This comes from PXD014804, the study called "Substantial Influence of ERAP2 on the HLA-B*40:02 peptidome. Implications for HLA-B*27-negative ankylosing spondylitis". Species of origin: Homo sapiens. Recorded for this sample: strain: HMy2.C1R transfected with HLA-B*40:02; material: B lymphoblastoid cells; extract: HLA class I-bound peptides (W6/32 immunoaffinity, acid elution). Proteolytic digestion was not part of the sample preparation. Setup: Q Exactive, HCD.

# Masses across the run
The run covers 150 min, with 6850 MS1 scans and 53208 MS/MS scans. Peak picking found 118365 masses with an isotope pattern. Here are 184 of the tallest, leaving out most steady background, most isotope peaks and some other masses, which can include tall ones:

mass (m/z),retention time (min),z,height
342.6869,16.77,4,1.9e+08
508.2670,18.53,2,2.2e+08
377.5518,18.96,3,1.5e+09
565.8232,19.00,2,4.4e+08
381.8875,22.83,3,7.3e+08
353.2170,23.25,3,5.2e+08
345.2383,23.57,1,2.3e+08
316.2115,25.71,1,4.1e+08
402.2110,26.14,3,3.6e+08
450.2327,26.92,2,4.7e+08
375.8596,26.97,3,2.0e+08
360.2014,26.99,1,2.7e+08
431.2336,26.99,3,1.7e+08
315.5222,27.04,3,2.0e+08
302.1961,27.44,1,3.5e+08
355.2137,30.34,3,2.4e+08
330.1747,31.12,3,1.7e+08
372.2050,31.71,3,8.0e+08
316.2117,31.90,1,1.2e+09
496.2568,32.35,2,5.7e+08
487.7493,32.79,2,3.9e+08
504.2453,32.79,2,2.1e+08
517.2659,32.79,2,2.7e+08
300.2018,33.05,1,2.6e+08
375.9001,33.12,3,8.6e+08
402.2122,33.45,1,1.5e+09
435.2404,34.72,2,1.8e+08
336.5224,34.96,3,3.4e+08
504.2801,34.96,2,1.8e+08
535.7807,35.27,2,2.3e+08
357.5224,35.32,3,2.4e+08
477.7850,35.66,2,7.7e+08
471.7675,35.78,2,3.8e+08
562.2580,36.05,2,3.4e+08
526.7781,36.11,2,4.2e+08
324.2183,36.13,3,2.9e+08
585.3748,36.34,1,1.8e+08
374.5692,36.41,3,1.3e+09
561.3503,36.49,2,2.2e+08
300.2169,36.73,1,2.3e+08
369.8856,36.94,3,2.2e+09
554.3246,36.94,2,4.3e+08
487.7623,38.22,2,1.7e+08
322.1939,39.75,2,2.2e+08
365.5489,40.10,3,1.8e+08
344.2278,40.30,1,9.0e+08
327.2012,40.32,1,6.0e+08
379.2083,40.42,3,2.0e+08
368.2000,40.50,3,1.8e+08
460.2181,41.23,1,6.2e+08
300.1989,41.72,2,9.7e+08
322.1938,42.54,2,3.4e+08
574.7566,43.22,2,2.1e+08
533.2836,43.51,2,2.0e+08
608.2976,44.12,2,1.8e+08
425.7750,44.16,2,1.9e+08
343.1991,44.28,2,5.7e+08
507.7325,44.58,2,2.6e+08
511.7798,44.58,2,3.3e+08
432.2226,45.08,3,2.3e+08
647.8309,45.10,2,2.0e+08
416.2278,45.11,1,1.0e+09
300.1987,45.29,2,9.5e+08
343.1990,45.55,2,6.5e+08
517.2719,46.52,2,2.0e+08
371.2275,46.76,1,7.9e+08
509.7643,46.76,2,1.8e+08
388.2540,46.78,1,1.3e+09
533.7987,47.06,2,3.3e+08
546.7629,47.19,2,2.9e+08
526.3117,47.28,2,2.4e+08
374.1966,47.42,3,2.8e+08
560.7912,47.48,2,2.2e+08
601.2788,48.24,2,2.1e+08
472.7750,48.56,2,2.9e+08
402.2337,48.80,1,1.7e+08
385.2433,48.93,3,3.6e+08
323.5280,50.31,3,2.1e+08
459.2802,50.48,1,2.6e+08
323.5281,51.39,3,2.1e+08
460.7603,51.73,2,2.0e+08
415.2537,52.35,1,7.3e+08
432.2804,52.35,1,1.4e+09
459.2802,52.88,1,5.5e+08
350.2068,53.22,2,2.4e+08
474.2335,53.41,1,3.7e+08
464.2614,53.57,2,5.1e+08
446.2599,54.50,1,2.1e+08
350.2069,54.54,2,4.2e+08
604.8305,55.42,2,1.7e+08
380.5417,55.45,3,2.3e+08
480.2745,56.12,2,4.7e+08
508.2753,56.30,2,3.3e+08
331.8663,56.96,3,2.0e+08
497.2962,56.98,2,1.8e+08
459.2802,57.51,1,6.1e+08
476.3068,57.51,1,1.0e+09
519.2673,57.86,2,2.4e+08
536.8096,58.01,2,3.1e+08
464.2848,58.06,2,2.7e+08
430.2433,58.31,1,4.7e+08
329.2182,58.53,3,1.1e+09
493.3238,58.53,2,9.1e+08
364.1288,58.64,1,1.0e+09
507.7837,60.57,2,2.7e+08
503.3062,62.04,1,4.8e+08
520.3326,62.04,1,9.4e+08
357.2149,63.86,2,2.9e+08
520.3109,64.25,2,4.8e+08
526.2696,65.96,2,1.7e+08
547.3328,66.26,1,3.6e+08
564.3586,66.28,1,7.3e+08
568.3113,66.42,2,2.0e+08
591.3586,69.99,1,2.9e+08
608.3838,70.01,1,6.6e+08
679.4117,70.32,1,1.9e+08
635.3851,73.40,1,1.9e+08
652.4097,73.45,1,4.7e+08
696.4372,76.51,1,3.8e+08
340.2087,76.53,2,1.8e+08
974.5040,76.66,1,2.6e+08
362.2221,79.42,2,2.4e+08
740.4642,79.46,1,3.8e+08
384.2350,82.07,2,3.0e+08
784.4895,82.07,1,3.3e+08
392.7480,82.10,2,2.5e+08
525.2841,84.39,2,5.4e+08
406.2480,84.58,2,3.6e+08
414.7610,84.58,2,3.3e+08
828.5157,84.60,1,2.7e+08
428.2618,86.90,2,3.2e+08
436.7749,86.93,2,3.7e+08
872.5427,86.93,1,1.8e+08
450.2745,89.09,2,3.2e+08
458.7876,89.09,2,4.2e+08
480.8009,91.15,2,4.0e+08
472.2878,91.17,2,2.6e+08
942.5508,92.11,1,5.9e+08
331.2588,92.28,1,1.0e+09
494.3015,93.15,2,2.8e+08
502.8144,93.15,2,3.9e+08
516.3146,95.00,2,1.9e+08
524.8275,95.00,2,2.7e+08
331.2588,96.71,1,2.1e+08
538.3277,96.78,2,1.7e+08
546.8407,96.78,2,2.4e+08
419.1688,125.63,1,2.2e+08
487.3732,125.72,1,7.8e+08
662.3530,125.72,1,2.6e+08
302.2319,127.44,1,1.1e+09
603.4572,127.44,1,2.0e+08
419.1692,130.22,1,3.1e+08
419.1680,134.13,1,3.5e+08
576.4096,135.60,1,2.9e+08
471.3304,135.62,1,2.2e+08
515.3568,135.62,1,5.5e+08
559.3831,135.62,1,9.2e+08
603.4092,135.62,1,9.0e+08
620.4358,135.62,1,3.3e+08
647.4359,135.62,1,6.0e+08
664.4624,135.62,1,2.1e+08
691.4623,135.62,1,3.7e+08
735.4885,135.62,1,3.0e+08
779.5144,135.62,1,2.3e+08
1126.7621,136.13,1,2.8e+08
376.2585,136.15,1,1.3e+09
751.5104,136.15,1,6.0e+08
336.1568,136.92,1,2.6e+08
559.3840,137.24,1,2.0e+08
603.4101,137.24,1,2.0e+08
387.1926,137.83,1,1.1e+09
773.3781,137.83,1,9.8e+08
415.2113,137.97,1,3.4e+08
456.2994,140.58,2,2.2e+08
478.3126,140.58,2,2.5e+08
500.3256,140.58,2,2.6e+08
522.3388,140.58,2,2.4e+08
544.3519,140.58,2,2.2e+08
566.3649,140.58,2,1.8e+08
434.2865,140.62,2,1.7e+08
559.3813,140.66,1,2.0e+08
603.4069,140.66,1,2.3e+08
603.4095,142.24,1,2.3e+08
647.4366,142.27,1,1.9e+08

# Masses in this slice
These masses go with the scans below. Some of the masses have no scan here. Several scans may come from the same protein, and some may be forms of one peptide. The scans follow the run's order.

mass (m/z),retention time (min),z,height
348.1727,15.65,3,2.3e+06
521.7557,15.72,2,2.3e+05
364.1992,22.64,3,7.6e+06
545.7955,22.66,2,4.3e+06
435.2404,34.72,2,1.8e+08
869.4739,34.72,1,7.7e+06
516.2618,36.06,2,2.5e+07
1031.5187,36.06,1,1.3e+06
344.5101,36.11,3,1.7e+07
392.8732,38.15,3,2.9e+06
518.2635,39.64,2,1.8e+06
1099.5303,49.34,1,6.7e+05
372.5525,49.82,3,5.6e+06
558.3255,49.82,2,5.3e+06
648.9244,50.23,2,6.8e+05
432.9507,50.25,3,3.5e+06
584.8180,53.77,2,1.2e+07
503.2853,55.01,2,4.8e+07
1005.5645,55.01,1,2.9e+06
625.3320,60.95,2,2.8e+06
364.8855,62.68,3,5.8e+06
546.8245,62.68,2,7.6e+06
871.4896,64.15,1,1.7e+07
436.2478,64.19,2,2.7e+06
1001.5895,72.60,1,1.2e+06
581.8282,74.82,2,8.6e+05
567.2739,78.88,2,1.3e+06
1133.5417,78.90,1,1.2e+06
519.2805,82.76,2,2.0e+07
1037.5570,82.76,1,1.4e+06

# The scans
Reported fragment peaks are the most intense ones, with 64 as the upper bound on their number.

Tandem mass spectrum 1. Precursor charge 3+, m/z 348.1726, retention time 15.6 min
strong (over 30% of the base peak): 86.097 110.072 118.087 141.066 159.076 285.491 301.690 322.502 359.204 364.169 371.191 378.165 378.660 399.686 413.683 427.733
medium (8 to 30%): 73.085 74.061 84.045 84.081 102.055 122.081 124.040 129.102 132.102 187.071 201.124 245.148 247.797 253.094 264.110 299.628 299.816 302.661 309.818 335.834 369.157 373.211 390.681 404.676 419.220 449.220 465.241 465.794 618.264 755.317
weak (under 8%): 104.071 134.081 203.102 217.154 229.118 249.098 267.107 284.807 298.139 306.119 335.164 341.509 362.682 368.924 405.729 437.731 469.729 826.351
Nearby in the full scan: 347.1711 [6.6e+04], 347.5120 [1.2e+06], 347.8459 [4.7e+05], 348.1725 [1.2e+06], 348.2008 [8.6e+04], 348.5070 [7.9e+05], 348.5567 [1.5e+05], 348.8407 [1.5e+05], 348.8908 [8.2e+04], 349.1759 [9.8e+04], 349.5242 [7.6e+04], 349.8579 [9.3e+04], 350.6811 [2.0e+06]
Best candidate: VEHHDHAVV
Estimated probability: 0.95
Other candidates: n/a
Peak annotations: imm(E-H2O) = 84.05; imm(E) = 102.06; imm(H) = 110.07; y1+ = 118.09; a2+ = 201.12; y2+ = 217.15; b2+ = 229.12; b6-H2O++ = 369.16; b6++ = 378.17; b7-H2O++ = 404.68; b7++ = 413.68; b5+ = 618.26; b6+ = 755.32; b7+ = 826.35

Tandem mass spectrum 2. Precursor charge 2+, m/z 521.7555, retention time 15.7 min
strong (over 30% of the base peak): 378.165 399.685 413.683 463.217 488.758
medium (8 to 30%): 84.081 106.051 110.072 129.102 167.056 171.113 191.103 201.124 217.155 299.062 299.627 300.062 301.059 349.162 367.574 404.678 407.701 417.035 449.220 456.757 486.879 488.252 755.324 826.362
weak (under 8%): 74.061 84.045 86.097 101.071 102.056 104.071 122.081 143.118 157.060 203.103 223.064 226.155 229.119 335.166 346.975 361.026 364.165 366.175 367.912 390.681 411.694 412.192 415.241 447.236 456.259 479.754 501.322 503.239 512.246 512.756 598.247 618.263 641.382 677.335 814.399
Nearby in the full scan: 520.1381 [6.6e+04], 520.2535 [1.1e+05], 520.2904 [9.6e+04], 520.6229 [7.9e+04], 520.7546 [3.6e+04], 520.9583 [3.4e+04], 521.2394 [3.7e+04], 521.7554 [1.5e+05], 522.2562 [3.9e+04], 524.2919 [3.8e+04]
Same neutral mass as scan 1, in a different charge state and at about the same time. Shared peaks include that scan's b2+, b5+, b6+, b6++, b7+, b7++ and y2+.
Best candidate: VEHHDHAVV
Estimated probability: 0.99
Other candidates: n/a
Peak annotations: imm(E-H2O) = 84.05; imm(E) = 102.06; imm(H) = 110.07; int(AV-CO) = 143.12; int(AV) = 171.11; a2+ = 201.12; y2+ = 217.16; b2+ = 229.12; b3+ = 366.18; b6++ = 378.17; b7-H2O++ = 404.68; y7++ = 407.70; b7++ = 413.68; b8++ = 463.22; b4+ = 503.24; precursor-H2O++ = 512.76; b5+ = 618.26; y6+ = 677.34; b6+ = 755.32; y7+ = 814.40; b7+ = 826.36

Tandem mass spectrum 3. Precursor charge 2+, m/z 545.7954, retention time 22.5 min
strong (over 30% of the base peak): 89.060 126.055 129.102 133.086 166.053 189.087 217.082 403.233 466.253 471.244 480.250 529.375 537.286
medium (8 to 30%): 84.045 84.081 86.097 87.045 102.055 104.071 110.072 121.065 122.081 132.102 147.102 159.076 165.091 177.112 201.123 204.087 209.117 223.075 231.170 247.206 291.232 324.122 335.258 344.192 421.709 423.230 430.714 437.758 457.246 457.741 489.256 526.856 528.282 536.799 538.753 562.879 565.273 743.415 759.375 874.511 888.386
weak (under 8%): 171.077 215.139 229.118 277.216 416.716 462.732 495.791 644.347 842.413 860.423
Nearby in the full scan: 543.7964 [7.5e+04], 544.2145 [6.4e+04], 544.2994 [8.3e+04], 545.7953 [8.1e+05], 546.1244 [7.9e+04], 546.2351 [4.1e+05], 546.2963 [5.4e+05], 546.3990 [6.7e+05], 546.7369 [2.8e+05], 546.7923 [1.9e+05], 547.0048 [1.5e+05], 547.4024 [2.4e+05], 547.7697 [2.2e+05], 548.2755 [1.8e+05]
Best candidate: SESKRGNTVL
Estimated probability: 0.90
Other candidates: n/a
Peak annotations: imm(E-H2O) = 84.05; imm(K-NH3) = 84.08; imm(L/I) = 86.10; imm(E) = 102.06; y1+ = 132.10; a2+ = 189.09; b2+ = 217.08; y2+ = 231.17; b8-H2O++ = 421.71; b8++ = 430.71; y8++ = 437.76; b9-H2O++ = 471.24; b9++ = 480.25; precursor-NH3++ = 537.29; b7+ = 759.38; b8-H2O+ = 842.41; b8+ = 860.42; y8+ = 874.51

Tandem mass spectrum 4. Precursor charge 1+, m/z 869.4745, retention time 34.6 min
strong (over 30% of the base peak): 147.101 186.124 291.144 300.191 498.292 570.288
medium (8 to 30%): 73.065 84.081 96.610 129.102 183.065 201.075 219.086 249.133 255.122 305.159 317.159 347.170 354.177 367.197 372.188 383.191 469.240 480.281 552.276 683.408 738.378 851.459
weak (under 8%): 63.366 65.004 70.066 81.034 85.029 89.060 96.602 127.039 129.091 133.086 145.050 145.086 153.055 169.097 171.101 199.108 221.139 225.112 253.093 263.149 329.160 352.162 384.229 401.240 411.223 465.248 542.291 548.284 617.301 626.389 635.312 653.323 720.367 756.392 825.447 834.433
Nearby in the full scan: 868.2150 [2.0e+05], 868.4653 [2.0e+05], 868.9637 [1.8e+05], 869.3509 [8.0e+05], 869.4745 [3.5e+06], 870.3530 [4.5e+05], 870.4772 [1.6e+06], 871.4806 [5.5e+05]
Best candidate: GEGKPTPAL
Estimated probability: 0.99
Other candidates: n/a
Peak annotations: imm(P) = 70.07; imm(K-NH3) = 84.08; int(PA) = 169.10; int(GK) = 186.12; int(PT) = 199.11; y3+ = 300.19; b4-H2O+ = 354.18; int(PTPA) = 367.20; b4+ = 372.19; y4+ = 401.24; b5+ = 469.24; y5-H2O+ = 480.28; y5+ = 498.29; a6+ = 542.29; b6-H2O+ = 552.28; b6+ = 570.29; y6+ = 626.39; y7+ = 683.41; b8-H2O+ = 720.37; b8+ = 738.38; precursor-H2O+ = 851.46

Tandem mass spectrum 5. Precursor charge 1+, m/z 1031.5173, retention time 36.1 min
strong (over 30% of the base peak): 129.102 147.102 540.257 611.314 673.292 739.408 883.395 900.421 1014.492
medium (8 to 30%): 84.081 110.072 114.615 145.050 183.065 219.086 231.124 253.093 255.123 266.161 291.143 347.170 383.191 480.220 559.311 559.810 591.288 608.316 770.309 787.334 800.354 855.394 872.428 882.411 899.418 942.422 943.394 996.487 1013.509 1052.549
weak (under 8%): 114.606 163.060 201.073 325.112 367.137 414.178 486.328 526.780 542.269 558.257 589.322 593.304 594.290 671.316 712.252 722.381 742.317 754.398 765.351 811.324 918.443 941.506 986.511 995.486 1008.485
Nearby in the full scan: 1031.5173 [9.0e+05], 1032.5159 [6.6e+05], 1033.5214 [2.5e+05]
Best candidate: YEKHDNLL
Estimated probability: 0.99
Other candidates: n/a
Peak annotations: imm(K-NH3) = 84.08; imm(H) = 110.07; int(HD) = 253.09; int(KH) = 266.16; int(HDN) = 367.14; int(HDNL) = 480.22; b4-H2O+ = 540.26; y5-H2O+ = 593.30; y5-NH3+ = 594.29; y5+ = 611.31; b5+ = 673.29; y6-NH3+ = 722.38; y6+ = 739.41; b6-NH3+ = 770.31; b6+ = 787.33; a7+ = 872.43; b7-H2O+ = 882.41; b7-NH3+ = 883.40; b7+ = 900.42; precursor-H2O+ = 1013.51; precursor-NH3+ = 1014.49
Apparently also in the isolation window: FEHKEEVL [z=1] - b3+ = 414.18; b4+ = 542.27; b5+ = 671.32; b6+ = 800.35; b7+ = 899.42

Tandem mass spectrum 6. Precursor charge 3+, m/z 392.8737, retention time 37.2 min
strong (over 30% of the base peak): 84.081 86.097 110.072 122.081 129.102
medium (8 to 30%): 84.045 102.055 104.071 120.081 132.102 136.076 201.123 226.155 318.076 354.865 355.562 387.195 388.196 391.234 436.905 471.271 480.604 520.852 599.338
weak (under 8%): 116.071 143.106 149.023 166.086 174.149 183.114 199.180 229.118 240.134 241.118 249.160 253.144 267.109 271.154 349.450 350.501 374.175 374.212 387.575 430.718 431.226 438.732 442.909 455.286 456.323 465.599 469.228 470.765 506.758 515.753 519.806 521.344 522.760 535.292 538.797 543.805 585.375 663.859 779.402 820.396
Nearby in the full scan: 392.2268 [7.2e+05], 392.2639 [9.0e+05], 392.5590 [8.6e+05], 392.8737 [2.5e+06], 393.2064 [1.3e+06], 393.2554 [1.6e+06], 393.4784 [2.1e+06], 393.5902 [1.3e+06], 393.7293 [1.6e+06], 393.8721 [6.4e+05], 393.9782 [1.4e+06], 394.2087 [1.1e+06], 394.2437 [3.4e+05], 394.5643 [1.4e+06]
Best candidate: KEVEYHPKF
Estimated probability: 0.90
Other candidates: n/a
Peak annotations: imm(E-H2O) = 84.05; imm(K-NH3) = 84.08; imm(E) = 102.06; imm(H) = 110.07; imm(F) = 120.08; imm(Y) = 136.08; y1+ = 166.09; b2-H2O+ = 240.13; b2-NH3+ = 241.12; y3-NH3+ = 374.21; precursor-NH3+++ = 387.20; y3+ = 391.23; b4-NH3+ = 469.23; y8-H2O++ = 515.75; y6+ = 820.40

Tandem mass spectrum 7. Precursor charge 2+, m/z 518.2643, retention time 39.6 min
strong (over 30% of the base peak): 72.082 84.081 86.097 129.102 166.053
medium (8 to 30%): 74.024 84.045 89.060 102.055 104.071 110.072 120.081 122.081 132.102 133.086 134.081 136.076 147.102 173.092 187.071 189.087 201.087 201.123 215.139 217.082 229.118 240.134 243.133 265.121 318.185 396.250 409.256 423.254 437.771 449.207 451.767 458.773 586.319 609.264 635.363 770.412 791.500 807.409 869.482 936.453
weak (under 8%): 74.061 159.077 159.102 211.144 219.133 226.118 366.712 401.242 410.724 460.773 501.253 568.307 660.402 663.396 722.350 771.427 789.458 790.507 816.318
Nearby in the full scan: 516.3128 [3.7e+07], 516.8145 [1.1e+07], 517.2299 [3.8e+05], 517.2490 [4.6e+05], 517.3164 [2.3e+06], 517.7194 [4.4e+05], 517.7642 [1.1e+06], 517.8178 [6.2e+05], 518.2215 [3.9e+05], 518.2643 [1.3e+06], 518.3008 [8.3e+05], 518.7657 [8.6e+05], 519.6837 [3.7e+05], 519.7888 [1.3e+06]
Best candidate: VENFRSQGV
Estimated probability: 0.50
Other candidates: n/a
Peak annotations: imm(V) = 72.08; imm(E-H2O) = 84.05; imm(E) = 102.06; imm(F) = 120.08; a2+ = 201.12; b2+ = 229.12; y7+ = 807.41; y8+ = 936.45

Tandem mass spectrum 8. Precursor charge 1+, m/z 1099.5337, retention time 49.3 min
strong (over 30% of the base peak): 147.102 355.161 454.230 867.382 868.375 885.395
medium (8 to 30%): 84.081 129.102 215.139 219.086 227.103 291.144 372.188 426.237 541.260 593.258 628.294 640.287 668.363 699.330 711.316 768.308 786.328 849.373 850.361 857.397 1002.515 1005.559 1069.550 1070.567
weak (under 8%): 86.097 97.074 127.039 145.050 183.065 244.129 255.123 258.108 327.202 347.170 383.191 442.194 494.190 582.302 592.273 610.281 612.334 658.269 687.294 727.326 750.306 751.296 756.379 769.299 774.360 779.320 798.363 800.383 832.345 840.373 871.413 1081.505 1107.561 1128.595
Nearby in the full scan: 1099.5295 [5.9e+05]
Best candidate: GEASSPEQVPV
Estimated probability: 0.90
Other candidates: n/a
Peak annotations: y2+ = 215.14; b3+ = 258.11; int(PEQ) = 355.16; int(SPEQ) = 442.19; int(PEQV) = 454.23; b7+ = 658.27; y6+ = 668.36; b8-NH3+ = 769.30; b8+ = 786.33; a9+ = 857.40; b9-H2O+ = 867.38; b9-NH3+ = 868.38; b9+ = 885.40

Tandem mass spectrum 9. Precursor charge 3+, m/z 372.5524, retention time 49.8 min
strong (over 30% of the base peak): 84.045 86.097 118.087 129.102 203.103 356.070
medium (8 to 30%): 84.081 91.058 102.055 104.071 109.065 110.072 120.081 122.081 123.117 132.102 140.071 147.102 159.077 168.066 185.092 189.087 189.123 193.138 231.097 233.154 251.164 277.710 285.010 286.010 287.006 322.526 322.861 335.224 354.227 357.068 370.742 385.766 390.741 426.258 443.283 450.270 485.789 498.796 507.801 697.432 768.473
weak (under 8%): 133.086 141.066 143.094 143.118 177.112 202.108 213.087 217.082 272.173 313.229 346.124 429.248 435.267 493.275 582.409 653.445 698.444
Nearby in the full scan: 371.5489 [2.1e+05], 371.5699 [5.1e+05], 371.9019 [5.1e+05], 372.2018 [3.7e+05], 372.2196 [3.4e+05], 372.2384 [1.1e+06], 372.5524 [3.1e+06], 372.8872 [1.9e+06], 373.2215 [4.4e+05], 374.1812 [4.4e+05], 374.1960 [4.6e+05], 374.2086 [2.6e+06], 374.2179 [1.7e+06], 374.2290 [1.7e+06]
Best candidate: TEDAKRLIAV
Estimated probability: 0.99
Other candidates: n/a
Peak annotations: imm(E-H2O) = 84.05; imm(K-NH3) = 84.08; imm(L/I) = 86.10; imm(E) = 102.06; y1+ = 118.09; y2+ = 189.12; a2+ = 203.10; b2-H2O+ = 213.09; b2+ = 231.10; b3+ = 346.12; y7++ = 385.77; y8++ = 443.28; y9-H2O++ = 498.80; y9++ = 507.80

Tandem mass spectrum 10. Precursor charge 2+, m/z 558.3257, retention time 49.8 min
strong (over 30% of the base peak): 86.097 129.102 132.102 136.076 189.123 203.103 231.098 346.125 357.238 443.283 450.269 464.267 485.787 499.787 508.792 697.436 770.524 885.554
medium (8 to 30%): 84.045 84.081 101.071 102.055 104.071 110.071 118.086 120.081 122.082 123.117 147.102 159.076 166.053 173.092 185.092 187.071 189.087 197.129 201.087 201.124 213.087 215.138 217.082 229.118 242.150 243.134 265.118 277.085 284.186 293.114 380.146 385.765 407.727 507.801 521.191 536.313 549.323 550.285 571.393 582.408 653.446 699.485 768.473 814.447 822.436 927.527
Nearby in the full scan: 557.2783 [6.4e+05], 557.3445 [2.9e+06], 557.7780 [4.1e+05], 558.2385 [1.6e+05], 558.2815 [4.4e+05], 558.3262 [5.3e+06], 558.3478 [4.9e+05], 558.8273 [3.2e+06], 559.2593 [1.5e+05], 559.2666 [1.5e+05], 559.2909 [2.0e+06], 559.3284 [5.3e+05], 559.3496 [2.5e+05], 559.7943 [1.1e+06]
Same neutral mass as scan 9, in a different charge state and at about the same time. The peaks in common include scan 9's b2+, b3+, y1+, y2+, y7++, y8++ and y9++.
Best candidate: TEDAKRLIAV
Estimated probability: 0.99
Other candidates: n/a
Peak annotations: imm(E-H2O) = 84.05; imm(K-NH3) = 84.08; imm(L/I) = 86.10; imm(E) = 102.06; y1+ = 118.09; int(DA-CO) = 159.08; int(DA) = 187.07; y2+ = 189.12; a2+ = 203.10; b2-H2O+ = 213.09; b2+ = 231.10; b3+ = 346.13; y7++ = 385.77; b7++ = 407.73; y8++ = 443.28; b8++ = 464.27; b9++ = 499.79; y9++ = 507.80; precursor-H2O++ = 549.32; y5+ = 571.39; y6+ = 699.49; y7+ = 770.52; b7+ = 814.45; y8+ = 885.55; b8+ = 927.53

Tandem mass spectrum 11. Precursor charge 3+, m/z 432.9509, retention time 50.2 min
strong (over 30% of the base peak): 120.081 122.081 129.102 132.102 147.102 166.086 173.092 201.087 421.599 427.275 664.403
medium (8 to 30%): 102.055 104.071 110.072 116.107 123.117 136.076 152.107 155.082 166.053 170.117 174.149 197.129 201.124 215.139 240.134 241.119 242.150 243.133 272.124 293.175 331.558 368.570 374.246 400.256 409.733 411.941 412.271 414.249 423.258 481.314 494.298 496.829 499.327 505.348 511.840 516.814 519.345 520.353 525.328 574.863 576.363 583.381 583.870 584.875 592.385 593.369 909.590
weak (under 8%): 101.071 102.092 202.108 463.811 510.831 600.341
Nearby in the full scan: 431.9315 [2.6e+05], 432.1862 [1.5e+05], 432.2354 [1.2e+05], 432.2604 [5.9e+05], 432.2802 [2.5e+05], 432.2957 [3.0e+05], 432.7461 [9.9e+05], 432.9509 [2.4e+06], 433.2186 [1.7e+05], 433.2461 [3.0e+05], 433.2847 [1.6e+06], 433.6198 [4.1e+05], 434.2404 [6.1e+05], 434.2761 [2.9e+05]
Best candidate: KEILLRKGVQL
Estimated probability: 0.99
Other candidates: n/a
Peak annotations: imm(Q) = 101.07; imm(E) = 102.06; y1+ = 132.10; b2-H2O+ = 240.13; b2-NH3+ = 241.12; y2-H2O+ = 242.15; y2-NH3+ = 243.13; precursor-NH3+++ = 427.28; y8++ = 463.81; b9-NH3++ = 510.83; y9-NH3++ = 511.84; b9++ = 519.35; y9++ = 520.35; b10-NH3++ = 574.86; y10-NH3++ = 576.36; y10++ = 584.88; y8-NH3+ = 909.59

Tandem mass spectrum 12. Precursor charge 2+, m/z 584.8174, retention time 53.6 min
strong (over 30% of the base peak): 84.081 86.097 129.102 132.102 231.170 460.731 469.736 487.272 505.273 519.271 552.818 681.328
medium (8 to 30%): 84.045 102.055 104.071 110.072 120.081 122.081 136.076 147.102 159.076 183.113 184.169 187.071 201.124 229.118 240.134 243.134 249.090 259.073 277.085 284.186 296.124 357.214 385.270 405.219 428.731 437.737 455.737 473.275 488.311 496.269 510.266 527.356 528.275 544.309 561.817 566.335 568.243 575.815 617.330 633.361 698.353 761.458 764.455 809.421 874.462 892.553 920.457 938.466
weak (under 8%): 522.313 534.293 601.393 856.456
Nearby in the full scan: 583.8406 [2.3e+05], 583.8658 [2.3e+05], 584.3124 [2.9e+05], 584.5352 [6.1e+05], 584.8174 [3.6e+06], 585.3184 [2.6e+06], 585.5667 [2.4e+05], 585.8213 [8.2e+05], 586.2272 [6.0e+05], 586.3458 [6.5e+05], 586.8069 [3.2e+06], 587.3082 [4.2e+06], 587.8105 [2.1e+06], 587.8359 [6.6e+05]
Best candidate: M[+15.9949]EKYLKEVL
Estimated probability: 0.99
Other candidates: n/a
Peak annotations: imm(E-H2O) = 84.05; imm(K-NH3) = 84.08; imm(L/I) = 86.10; imm(E) = 102.06; y1+ = 132.10; imm(Y) = 136.08; int(EV-CO) = 201.12; int(EV) = 229.12; y2+ = 231.17; a2+ = 249.09; b2-H2O+ = 259.07; b2+ = 277.09; int(KEV) = 357.21; b6++ = 405.22; b7-H2O++ = 460.73; b7++ = 469.74; y4+ = 488.31; b8-H2O++ = 510.27; b8++ = 519.27; int(EKYL) = 534.29; precursor-CH4SO++ = 552.82; b4+ = 568.24; precursor-H2O++ = 575.82; y5+ = 601.39; b5-CH4SO+ = 617.33; b5+ = 681.33; y6+ = 764.46; b6+ = 809.42; b7-CH4SO+ = 874.46; y7+ = 892.55; b7-H2O+ = 920.46; b7+ = 938.47

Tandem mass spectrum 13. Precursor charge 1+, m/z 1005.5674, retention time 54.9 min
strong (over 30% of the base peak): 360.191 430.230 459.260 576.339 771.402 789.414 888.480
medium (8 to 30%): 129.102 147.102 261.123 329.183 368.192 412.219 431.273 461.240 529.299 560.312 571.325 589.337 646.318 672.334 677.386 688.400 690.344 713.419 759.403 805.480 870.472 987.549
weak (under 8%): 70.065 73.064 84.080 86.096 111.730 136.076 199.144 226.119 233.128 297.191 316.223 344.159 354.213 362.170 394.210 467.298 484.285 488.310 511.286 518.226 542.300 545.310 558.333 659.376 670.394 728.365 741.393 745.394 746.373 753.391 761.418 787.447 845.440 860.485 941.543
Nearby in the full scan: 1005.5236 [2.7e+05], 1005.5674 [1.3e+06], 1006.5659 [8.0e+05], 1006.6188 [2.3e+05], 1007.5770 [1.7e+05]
Best candidate: AEKTPYVVV
Estimated probability: 0.90
Other candidates: n/a
Peak annotations: imm(P) = 70.07; imm(K-NH3) = 84.08; imm(Y) = 136.08; y2-H2O+ = 199.14; int(PY-CO) = 233.13; int(PY) = 261.12; y3+ = 316.22; b3+ = 329.18; int(TPY-H2O) = 344.16; int(PYV) = 360.19; int(TPY) = 362.17; b4-H2O+ = 412.22; b4+ = 430.23; int(PYVV) = 459.26; int(TPYV) = 461.24; y5+ = 576.34; y6-H2O+ = 659.38; b6-H2O+ = 672.33; y6+ = 677.39; b6+ = 690.34; a7+ = 761.42; b7-H2O+ = 771.40; b7+ = 789.41; y7+ = 805.48; a8+ = 860.49; b8-H2O+ = 870.47; b8+ = 888.48; precursor-H2O+ = 987.55
Apparently also in the isolation window: YEGPAKIEV [z=1] - y4+ = 488.31; b5+ = 518.23; b6+ = 646.32; y7+ = 713.42; b7+ = 759.40

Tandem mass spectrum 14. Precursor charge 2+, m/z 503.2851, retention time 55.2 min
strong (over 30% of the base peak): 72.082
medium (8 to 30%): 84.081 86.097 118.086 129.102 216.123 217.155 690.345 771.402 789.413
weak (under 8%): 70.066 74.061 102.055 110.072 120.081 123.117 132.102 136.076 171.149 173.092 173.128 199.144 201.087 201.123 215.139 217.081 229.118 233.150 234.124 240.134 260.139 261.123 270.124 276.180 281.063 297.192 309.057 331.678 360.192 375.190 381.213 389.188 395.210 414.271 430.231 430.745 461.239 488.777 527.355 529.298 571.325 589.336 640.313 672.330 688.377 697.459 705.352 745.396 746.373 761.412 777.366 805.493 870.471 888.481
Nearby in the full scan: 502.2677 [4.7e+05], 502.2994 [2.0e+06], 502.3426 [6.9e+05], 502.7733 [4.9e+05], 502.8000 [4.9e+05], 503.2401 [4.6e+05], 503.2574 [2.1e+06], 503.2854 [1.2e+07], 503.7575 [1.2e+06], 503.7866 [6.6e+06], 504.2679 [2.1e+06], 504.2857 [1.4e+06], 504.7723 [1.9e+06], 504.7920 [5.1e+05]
Same neutral mass as scan 13, in a different charge state and at about the same time. Recurring here: scan 13's b4+, b6+, b7+ and b8+.
Best candidate: AEKTPYVVV
Estimated probability: 0.99
Other candidates: n/a
Peak annotations: imm(P) = 70.07; imm(V) = 72.08; imm(T) = 74.06; imm(K-NH3) = 84.08; imm(E) = 102.06; y1+ = 118.09; imm(Y) = 136.08; a2+ = 173.09; y2-H2O+ = 199.14; b2+ = 201.09; y2+ = 217.16; int(PY) = 261.12; int(PYV) = 360.19; b7++ = 395.21; b4+ = 430.23; int(TPYV) = 461.24; b6-H2O+ = 672.33; b6+ = 690.35; b7-H2O+ = 771.40; b7+ = 789.41; b8-H2O+ = 870.47; b8+ = 888.48

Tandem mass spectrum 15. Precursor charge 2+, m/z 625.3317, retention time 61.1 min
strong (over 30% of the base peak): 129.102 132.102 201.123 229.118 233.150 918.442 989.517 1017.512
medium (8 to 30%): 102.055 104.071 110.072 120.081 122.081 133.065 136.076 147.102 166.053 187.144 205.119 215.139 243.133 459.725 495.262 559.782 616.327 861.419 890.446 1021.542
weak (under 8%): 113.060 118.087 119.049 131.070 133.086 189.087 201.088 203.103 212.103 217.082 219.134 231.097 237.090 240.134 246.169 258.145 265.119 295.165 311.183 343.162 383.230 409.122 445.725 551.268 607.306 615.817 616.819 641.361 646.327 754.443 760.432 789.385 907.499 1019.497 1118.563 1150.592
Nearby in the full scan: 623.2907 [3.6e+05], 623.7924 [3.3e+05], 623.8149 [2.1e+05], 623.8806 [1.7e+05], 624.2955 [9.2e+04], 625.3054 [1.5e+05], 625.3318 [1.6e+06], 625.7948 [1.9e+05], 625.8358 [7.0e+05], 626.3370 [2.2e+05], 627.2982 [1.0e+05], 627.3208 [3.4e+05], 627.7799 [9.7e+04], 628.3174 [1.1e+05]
Best candidate: VENFRSQGVTL
Estimated probability: 0.99
Other candidates: n/a
Peak annotations: imm(E) = 102.06; imm(F) = 120.08; y1+ = 132.10; a2+ = 201.12; y2-H2O+ = 215.14; b2+ = 229.12; y2+ = 233.15; int(GVT-H2O) = 240.13; int(GVT) = 258.15; b3+ = 343.16; b8++ = 459.73; b10-NH3++ = 551.27; b10++ = 559.78; precursor-H2O++ = 616.33; precursor-NH3++ = 616.82; b5+ = 646.33; y7+ = 760.43; b7+ = 861.42; a8+ = 890.45; y8+ = 907.50; b8+ = 918.44; a9+ = 989.52; b9+ = 1017.51; y9+ = 1021.54; b10+ = 1118.56; y10+ = 1150.59

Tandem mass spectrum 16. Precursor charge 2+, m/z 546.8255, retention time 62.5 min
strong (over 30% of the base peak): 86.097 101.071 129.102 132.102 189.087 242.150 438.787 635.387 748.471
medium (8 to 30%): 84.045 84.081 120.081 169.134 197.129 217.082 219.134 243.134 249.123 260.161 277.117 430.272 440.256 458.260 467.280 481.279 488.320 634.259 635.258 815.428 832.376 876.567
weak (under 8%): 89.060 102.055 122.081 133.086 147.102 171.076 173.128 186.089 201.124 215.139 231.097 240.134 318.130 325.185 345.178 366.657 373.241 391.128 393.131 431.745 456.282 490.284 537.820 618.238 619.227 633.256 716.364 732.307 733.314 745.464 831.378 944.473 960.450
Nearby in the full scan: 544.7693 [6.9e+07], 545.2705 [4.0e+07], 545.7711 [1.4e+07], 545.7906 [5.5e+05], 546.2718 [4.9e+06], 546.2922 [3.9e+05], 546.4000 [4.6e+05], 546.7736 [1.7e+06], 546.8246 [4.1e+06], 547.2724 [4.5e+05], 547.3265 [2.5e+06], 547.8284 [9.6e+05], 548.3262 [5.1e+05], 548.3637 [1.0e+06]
Best candidate: SEKLFRTVL
Estimated probability: 0.99
Other candidates: n/a
Peak annotations: imm(E-H2O) = 84.05; imm(K-NH3) = 84.08; imm(L/I) = 86.10; imm(E) = 102.06; imm(F) = 120.08; y1+ = 132.10; int(TV-CO) = 173.13; a2+ = 189.09; int(TV) = 201.12; b2+ = 217.08; b3+ = 345.18; y7-NH3++ = 430.27; b7++ = 431.75; y7++ = 438.79; b4+ = 458.26; b8++ = 481.28; y4+ = 488.32; precursor-H2O++ = 537.82; y5+ = 635.39; y6+ = 748.47; y7+ = 876.57

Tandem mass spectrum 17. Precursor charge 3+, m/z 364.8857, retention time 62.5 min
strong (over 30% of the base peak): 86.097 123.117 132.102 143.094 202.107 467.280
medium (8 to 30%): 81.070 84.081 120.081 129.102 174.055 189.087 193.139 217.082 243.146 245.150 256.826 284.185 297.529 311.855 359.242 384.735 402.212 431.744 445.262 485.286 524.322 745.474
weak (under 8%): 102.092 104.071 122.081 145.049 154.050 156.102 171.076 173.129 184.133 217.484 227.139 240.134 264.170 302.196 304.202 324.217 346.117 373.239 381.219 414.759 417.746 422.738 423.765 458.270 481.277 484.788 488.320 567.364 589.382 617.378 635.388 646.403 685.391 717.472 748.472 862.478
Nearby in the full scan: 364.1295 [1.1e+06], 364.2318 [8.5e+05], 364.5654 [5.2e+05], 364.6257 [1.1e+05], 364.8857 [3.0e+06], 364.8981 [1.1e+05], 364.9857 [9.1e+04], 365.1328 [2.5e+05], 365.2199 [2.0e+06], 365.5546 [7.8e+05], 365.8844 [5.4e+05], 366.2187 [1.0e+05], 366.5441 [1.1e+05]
Same neutral mass as scan 16, in a different charge state and at about the same time. Recurring here: that scan's b2+, b7++, b8++, y1+, y4+, y5+ and y6+.
Best candidate: SEKLFRTVL
Estimated probability: 0.99
Other candidates: n/a
Peak annotations: imm(K-NH3) = 84.08; imm(L/I) = 86.10; imm(F) = 120.08; y1+ = 132.10; a2+ = 189.09; b2+ = 217.08; b6++ = 381.22; b7-H2O++ = 422.74; b7++ = 431.74; b8++ = 481.28; y4+ = 488.32; y5-H2O+ = 617.38; y5+ = 635.39; y6+ = 748.47; b7+ = 862.48

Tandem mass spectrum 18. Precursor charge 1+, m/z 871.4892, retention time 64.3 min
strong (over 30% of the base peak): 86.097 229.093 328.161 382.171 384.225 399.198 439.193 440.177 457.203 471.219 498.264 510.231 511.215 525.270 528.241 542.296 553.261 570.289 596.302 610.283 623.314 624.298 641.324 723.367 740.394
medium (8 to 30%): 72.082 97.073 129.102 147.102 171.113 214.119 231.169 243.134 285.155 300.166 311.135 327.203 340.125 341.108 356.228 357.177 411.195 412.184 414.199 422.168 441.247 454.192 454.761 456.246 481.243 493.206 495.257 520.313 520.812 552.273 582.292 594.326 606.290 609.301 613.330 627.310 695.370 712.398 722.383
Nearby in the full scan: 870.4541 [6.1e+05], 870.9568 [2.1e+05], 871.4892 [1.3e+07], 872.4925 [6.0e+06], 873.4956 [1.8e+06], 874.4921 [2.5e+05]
Best candidate: IENGGVAVL
Estimated probability: 0.99
Other candidates: n/a
Peak annotations: imm(V) = 72.08; imm(L/I) = 86.10; int(GGV) = 214.12; int(NGG) = 229.09; y2+ = 231.17; b2+ = 243.13; int(GGVA) = 285.16; int(GVAV) = 327.20; int(NGGV) = 328.16; b3+ = 357.18; b4+ = 414.20; b5-NH3+ = 454.19; b5+ = 471.22; a6+ = 542.30; b6-H2O+ = 552.27; b6-NH3+ = 553.26; b6+ = 570.29; a7+ = 613.33; b7-H2O+ = 623.31; b7-NH3+ = 624.30; b7+ = 641.32; a8+ = 712.40; b8-H2O+ = 722.38; b8-NH3+ = 723.37; b8+ = 740.39

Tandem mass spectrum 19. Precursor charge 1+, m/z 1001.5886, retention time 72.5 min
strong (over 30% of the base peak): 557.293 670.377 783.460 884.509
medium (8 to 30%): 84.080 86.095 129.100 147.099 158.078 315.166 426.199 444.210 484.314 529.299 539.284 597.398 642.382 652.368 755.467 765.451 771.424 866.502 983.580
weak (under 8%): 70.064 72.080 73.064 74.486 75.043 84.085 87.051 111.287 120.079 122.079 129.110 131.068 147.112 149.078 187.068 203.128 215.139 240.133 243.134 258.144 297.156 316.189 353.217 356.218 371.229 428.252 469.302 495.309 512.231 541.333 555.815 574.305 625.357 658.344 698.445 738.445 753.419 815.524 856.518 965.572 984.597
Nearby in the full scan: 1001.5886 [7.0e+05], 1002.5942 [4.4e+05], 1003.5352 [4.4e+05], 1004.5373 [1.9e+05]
Best candidate: GEKELILTV
Estimated probability: 0.99
Other candidates: n/a
Peak annotations: imm(V) = 72.08; imm(K-NH3) = 84.08; imm(L/I) = 86.10; int(LT) = 215.14; int(EK-H2O) = 240.13; int(EL) = 243.13; int(EK) = 258.14; b3+ = 315.17; int(KEL-H2O) = 353.22; int(ELI) = 356.22; int(KEL) = 371.23; b4-H2O+ = 426.20; b4+ = 444.21; int(ELIL) = 469.30; int(KELI) = 484.31; a5+ = 529.30; b5-H2O+ = 539.28; b5+ = 557.29; a6+ = 642.38; b6-H2O+ = 652.37; b6+ = 670.38; a7+ = 755.47; b7-H2O+ = 765.45; b7+ = 783.46; y7+ = 815.52; a8+ = 856.52; b8-H2O+ = 866.50; b8+ = 884.51; precursor-H2O+ = 983.58

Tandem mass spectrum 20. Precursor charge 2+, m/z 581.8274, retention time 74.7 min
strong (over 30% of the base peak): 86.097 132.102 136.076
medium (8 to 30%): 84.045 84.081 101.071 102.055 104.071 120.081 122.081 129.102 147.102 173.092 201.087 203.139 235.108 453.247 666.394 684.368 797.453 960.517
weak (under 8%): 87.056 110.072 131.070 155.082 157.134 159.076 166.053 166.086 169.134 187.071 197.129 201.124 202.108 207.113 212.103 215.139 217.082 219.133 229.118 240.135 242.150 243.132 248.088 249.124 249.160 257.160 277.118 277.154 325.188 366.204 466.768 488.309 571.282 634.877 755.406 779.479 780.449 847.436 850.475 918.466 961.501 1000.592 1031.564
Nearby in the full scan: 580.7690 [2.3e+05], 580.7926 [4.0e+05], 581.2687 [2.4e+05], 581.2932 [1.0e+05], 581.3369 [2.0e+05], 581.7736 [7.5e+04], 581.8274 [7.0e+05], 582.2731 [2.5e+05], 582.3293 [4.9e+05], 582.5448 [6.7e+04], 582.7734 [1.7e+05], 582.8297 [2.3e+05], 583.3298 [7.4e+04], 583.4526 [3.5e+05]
Best candidate: AEQNKILYAL
Estimated probability: 0.99
Other candidates: n/a
Peak annotations: imm(E-H2O) = 84.05; imm(K-NH3) = 84.08; imm(L/I) = 86.10; imm(N) = 87.06; imm(Q) = 101.07; imm(E) = 102.06; y1+ = 132.10; imm(Y) = 136.08; a2+ = 173.09; b2+ = 201.09; y2+ = 203.14; int(YA-CO) = 207.11; int(YA) = 235.11; int(LY-CO) = 249.16; int(LY) = 277.15; y3+ = 366.20; b5+ = 571.28; b6+ = 684.37; b7+ = 797.45; b8+ = 960.52

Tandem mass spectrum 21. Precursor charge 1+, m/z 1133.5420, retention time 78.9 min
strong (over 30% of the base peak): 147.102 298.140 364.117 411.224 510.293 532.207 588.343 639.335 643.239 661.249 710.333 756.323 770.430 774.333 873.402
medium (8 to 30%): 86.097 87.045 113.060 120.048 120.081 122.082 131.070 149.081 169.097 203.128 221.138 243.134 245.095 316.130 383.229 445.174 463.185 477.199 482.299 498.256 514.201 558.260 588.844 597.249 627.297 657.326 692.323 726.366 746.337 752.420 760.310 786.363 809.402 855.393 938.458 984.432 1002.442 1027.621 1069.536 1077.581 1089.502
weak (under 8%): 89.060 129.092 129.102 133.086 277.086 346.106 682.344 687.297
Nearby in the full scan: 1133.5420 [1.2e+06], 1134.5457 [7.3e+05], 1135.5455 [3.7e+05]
Best candidate: SEM[+15.9949]PAEIVEL
Estimated probability: 0.99
Other candidates: n/a
Peak annotations: imm(L/I) = 86.10; y2-H2O+ = 243.13; int(PAE) = 298.14; int(M[+15.9949]PA) = 316.13; b3+ = 364.12; int(PAEI) = 411.22; int(EM[+15.9949]PA) = 445.17; int(PAEIV) = 510.29; b5-H2O+ = 514.20; b5+ = 532.21; b6-CH4SO+ = 597.25; int(PAEIVE) = 639.34; b6-H2O+ = 643.24; b6+ = 661.25; b7-CH4SO+ = 710.33; a7+ = 746.34; y7-H2O+ = 752.42; b7-H2O+ = 756.32; y7+ = 770.43; b7+ = 774.33; b8-CH4SO+ = 809.40; b8-H2O+ = 855.39; b8+ = 873.40; b9-H2O+ = 984.43; b9+ = 1002.44; precursor-CH4SO+ = 1069.54

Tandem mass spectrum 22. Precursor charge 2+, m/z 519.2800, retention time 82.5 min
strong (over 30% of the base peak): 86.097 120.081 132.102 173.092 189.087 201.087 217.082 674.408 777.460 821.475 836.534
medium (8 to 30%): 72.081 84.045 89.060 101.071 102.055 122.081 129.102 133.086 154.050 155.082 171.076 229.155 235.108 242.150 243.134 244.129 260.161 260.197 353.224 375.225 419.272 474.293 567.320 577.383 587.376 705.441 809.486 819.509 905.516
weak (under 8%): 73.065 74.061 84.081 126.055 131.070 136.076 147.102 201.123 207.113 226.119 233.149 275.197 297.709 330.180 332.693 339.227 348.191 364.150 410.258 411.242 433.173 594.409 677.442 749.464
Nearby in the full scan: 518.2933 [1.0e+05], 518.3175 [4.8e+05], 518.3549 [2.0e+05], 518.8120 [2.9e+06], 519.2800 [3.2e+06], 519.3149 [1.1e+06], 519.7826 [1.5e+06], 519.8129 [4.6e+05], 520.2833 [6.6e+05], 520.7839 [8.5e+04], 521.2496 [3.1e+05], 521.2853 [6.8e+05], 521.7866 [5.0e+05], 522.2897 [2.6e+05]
Best candidate: SEFSLVDKL
Estimated probability: 0.99
Other candidates: n/a
Peak annotations: imm(V) = 72.08; imm(E-H2O) = 84.05; imm(K-NH3) = 84.08; imm(L/I) = 86.10; imm(E) = 102.06; imm(F) = 120.08; y1+ = 132.10; a2+ = 189.09; int(SL) = 201.12; int(FS-CO) = 207.11; b2+ = 217.08; int(FS) = 235.11; int(DK) = 244.13; y2+ = 260.20; int(FSL-H2O) = 330.18; int(FSL) = 348.19; b3+ = 364.15; y3+ = 375.23; y7++ = 411.24; b4-H2O+ = 433.17; y4+ = 474.29; y5+ = 587.38; y6+ = 674.41; y7+ = 821.48

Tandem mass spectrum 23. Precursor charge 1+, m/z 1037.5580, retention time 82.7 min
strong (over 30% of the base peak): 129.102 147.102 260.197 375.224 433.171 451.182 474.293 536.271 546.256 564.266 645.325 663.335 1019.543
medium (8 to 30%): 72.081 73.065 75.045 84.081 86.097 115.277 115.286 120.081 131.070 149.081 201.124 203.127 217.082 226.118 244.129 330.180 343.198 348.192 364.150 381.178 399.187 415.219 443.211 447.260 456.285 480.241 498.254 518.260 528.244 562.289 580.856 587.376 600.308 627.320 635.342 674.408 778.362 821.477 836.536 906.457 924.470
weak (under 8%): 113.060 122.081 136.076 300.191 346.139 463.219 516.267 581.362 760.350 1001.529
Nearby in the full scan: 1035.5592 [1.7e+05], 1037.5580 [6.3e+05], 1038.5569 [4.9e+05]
The same neutral mass as scan 22, at another charge and at about the same time. Recurring here: that scan's b2+, b3+, y2+, y3+, y4+, y5+, y6+ and y7+.
Best candidate: SEFSLVDKL
Estimated probability: 0.90
Other candidates: n/a
Peak annotations: imm(V) = 72.08; imm(K-NH3) = 84.08; imm(L/I) = 86.10; imm(F) = 120.08; int(SL) = 201.12; b2+ = 217.08; int(DK) = 244.13; y2+ = 260.20; int(SLV) = 300.19; int(FSL-H2O) = 330.18; int(VDK) = 343.20; int(FSL) = 348.19; b3+ = 364.15; y3+ = 375.22; int(SLVD) = 415.22; b4-H2O+ = 433.17; int(FSLV) = 447.26; b4+ = 451.18; y4-H2O+ = 456.29; y4+ = 474.29; a5+ = 536.27; b5-H2O+ = 546.26; b5+ = 564.27; y5+ = 587.38; a6+ = 635.34; b6-H2O+ = 645.33; b6+ = 663.34; y6+ = 674.41; b7-H2O+ = 760.35; b7+ = 778.36; y7+ = 821.48; b8+ = 906.46; precursor-H2O+ = 1019.54

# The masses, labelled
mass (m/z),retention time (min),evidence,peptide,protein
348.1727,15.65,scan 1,VEHHDHAVV,AIFM1
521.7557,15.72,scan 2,VEHHDHAVV,AIFM1
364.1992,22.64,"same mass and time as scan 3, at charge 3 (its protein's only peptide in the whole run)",SESKRGNTVL,CEP43 (rests on one peptide)
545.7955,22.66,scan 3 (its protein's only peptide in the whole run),SESKRGNTVL,CEP43 (rests on one peptide)
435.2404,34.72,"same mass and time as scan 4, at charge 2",GEGKPTPAL,IMMT
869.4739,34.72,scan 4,GEGKPTPAL,IMMT
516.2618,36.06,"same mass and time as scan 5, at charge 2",YEKHDNLL,MCM3
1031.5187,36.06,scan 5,YEKHDNLL,MCM3
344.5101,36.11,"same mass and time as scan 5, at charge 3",YEKHDNLL,MCM3
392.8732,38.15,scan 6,KEVEYHPKF,DNAH17
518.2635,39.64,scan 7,VENFRSQGV (uncertain),"DNAH17, if the peptide is right"
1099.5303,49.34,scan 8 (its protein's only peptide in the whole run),GEASSPEQVPV,PTPRCAP (rests on one peptide)
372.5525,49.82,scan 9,TEDAKRLIAV,RNF213
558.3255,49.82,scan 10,TEDAKRLIAV,RNF213
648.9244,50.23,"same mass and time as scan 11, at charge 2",KEILLRKGVQL,AIFM2
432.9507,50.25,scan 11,KEILLRKGVQL,AIFM2
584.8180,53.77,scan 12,M[+15.9949]EKYLKEVL,CHKA
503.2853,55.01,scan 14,AEKTPYVVV,DNAH17
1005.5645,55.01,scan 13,AEKTPYVVV,DNAH17
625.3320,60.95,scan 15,VENFRSQGVTL,DNAH17
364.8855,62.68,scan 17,SEKLFRTVL,DNAH17 (or a close relative)
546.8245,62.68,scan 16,SEKLFRTVL,DNAH17 (or a close relative)
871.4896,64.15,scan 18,IENGGVAVL,AIFM1
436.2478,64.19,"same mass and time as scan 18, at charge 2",IENGGVAVL,AIFM1
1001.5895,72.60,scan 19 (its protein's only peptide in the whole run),GEKELILTV,SNX27 (rests on one peptide)
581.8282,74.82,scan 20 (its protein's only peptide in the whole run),AEQNKILYAL,ERAP2 (rests on one peptide)
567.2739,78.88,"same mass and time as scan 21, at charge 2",SEM[+15.9949]PAEIVEL,YY1
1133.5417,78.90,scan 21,SEM[+15.9949]PAEIVEL,YY1
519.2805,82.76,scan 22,SEFSLVDKL,RNF213
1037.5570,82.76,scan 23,SEFSLVDKL,RNF213

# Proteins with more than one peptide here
- Scans 1, 2 and 18: 2 peptides of Apoptosis-inducing factor 1, mitochondrial (AIFM1, O95831). These scans cover residues 220-228 and 452-460 of its 613 residues.
- Scans 6, 13, 14, 15, 16 and 17: 4 peptides of Dynein axonemal heavy chain 17 (DNAH17, Q9UFH2). These scans cover residues 3342-3352, 3517-3525, 4168-4176 and 4222-4230 of its 4462 residues. 1 of the peptides could also come from a close relative. Scan 7 may belong here too.
- Scans 9, 10, 22 and 23: 2 peptides of E3 ubiquitin-protein ligase RNF213 (RNF213, Q63HN8). These scans cover residues 1075-1084 and 1770-1778 of its 5207 residues.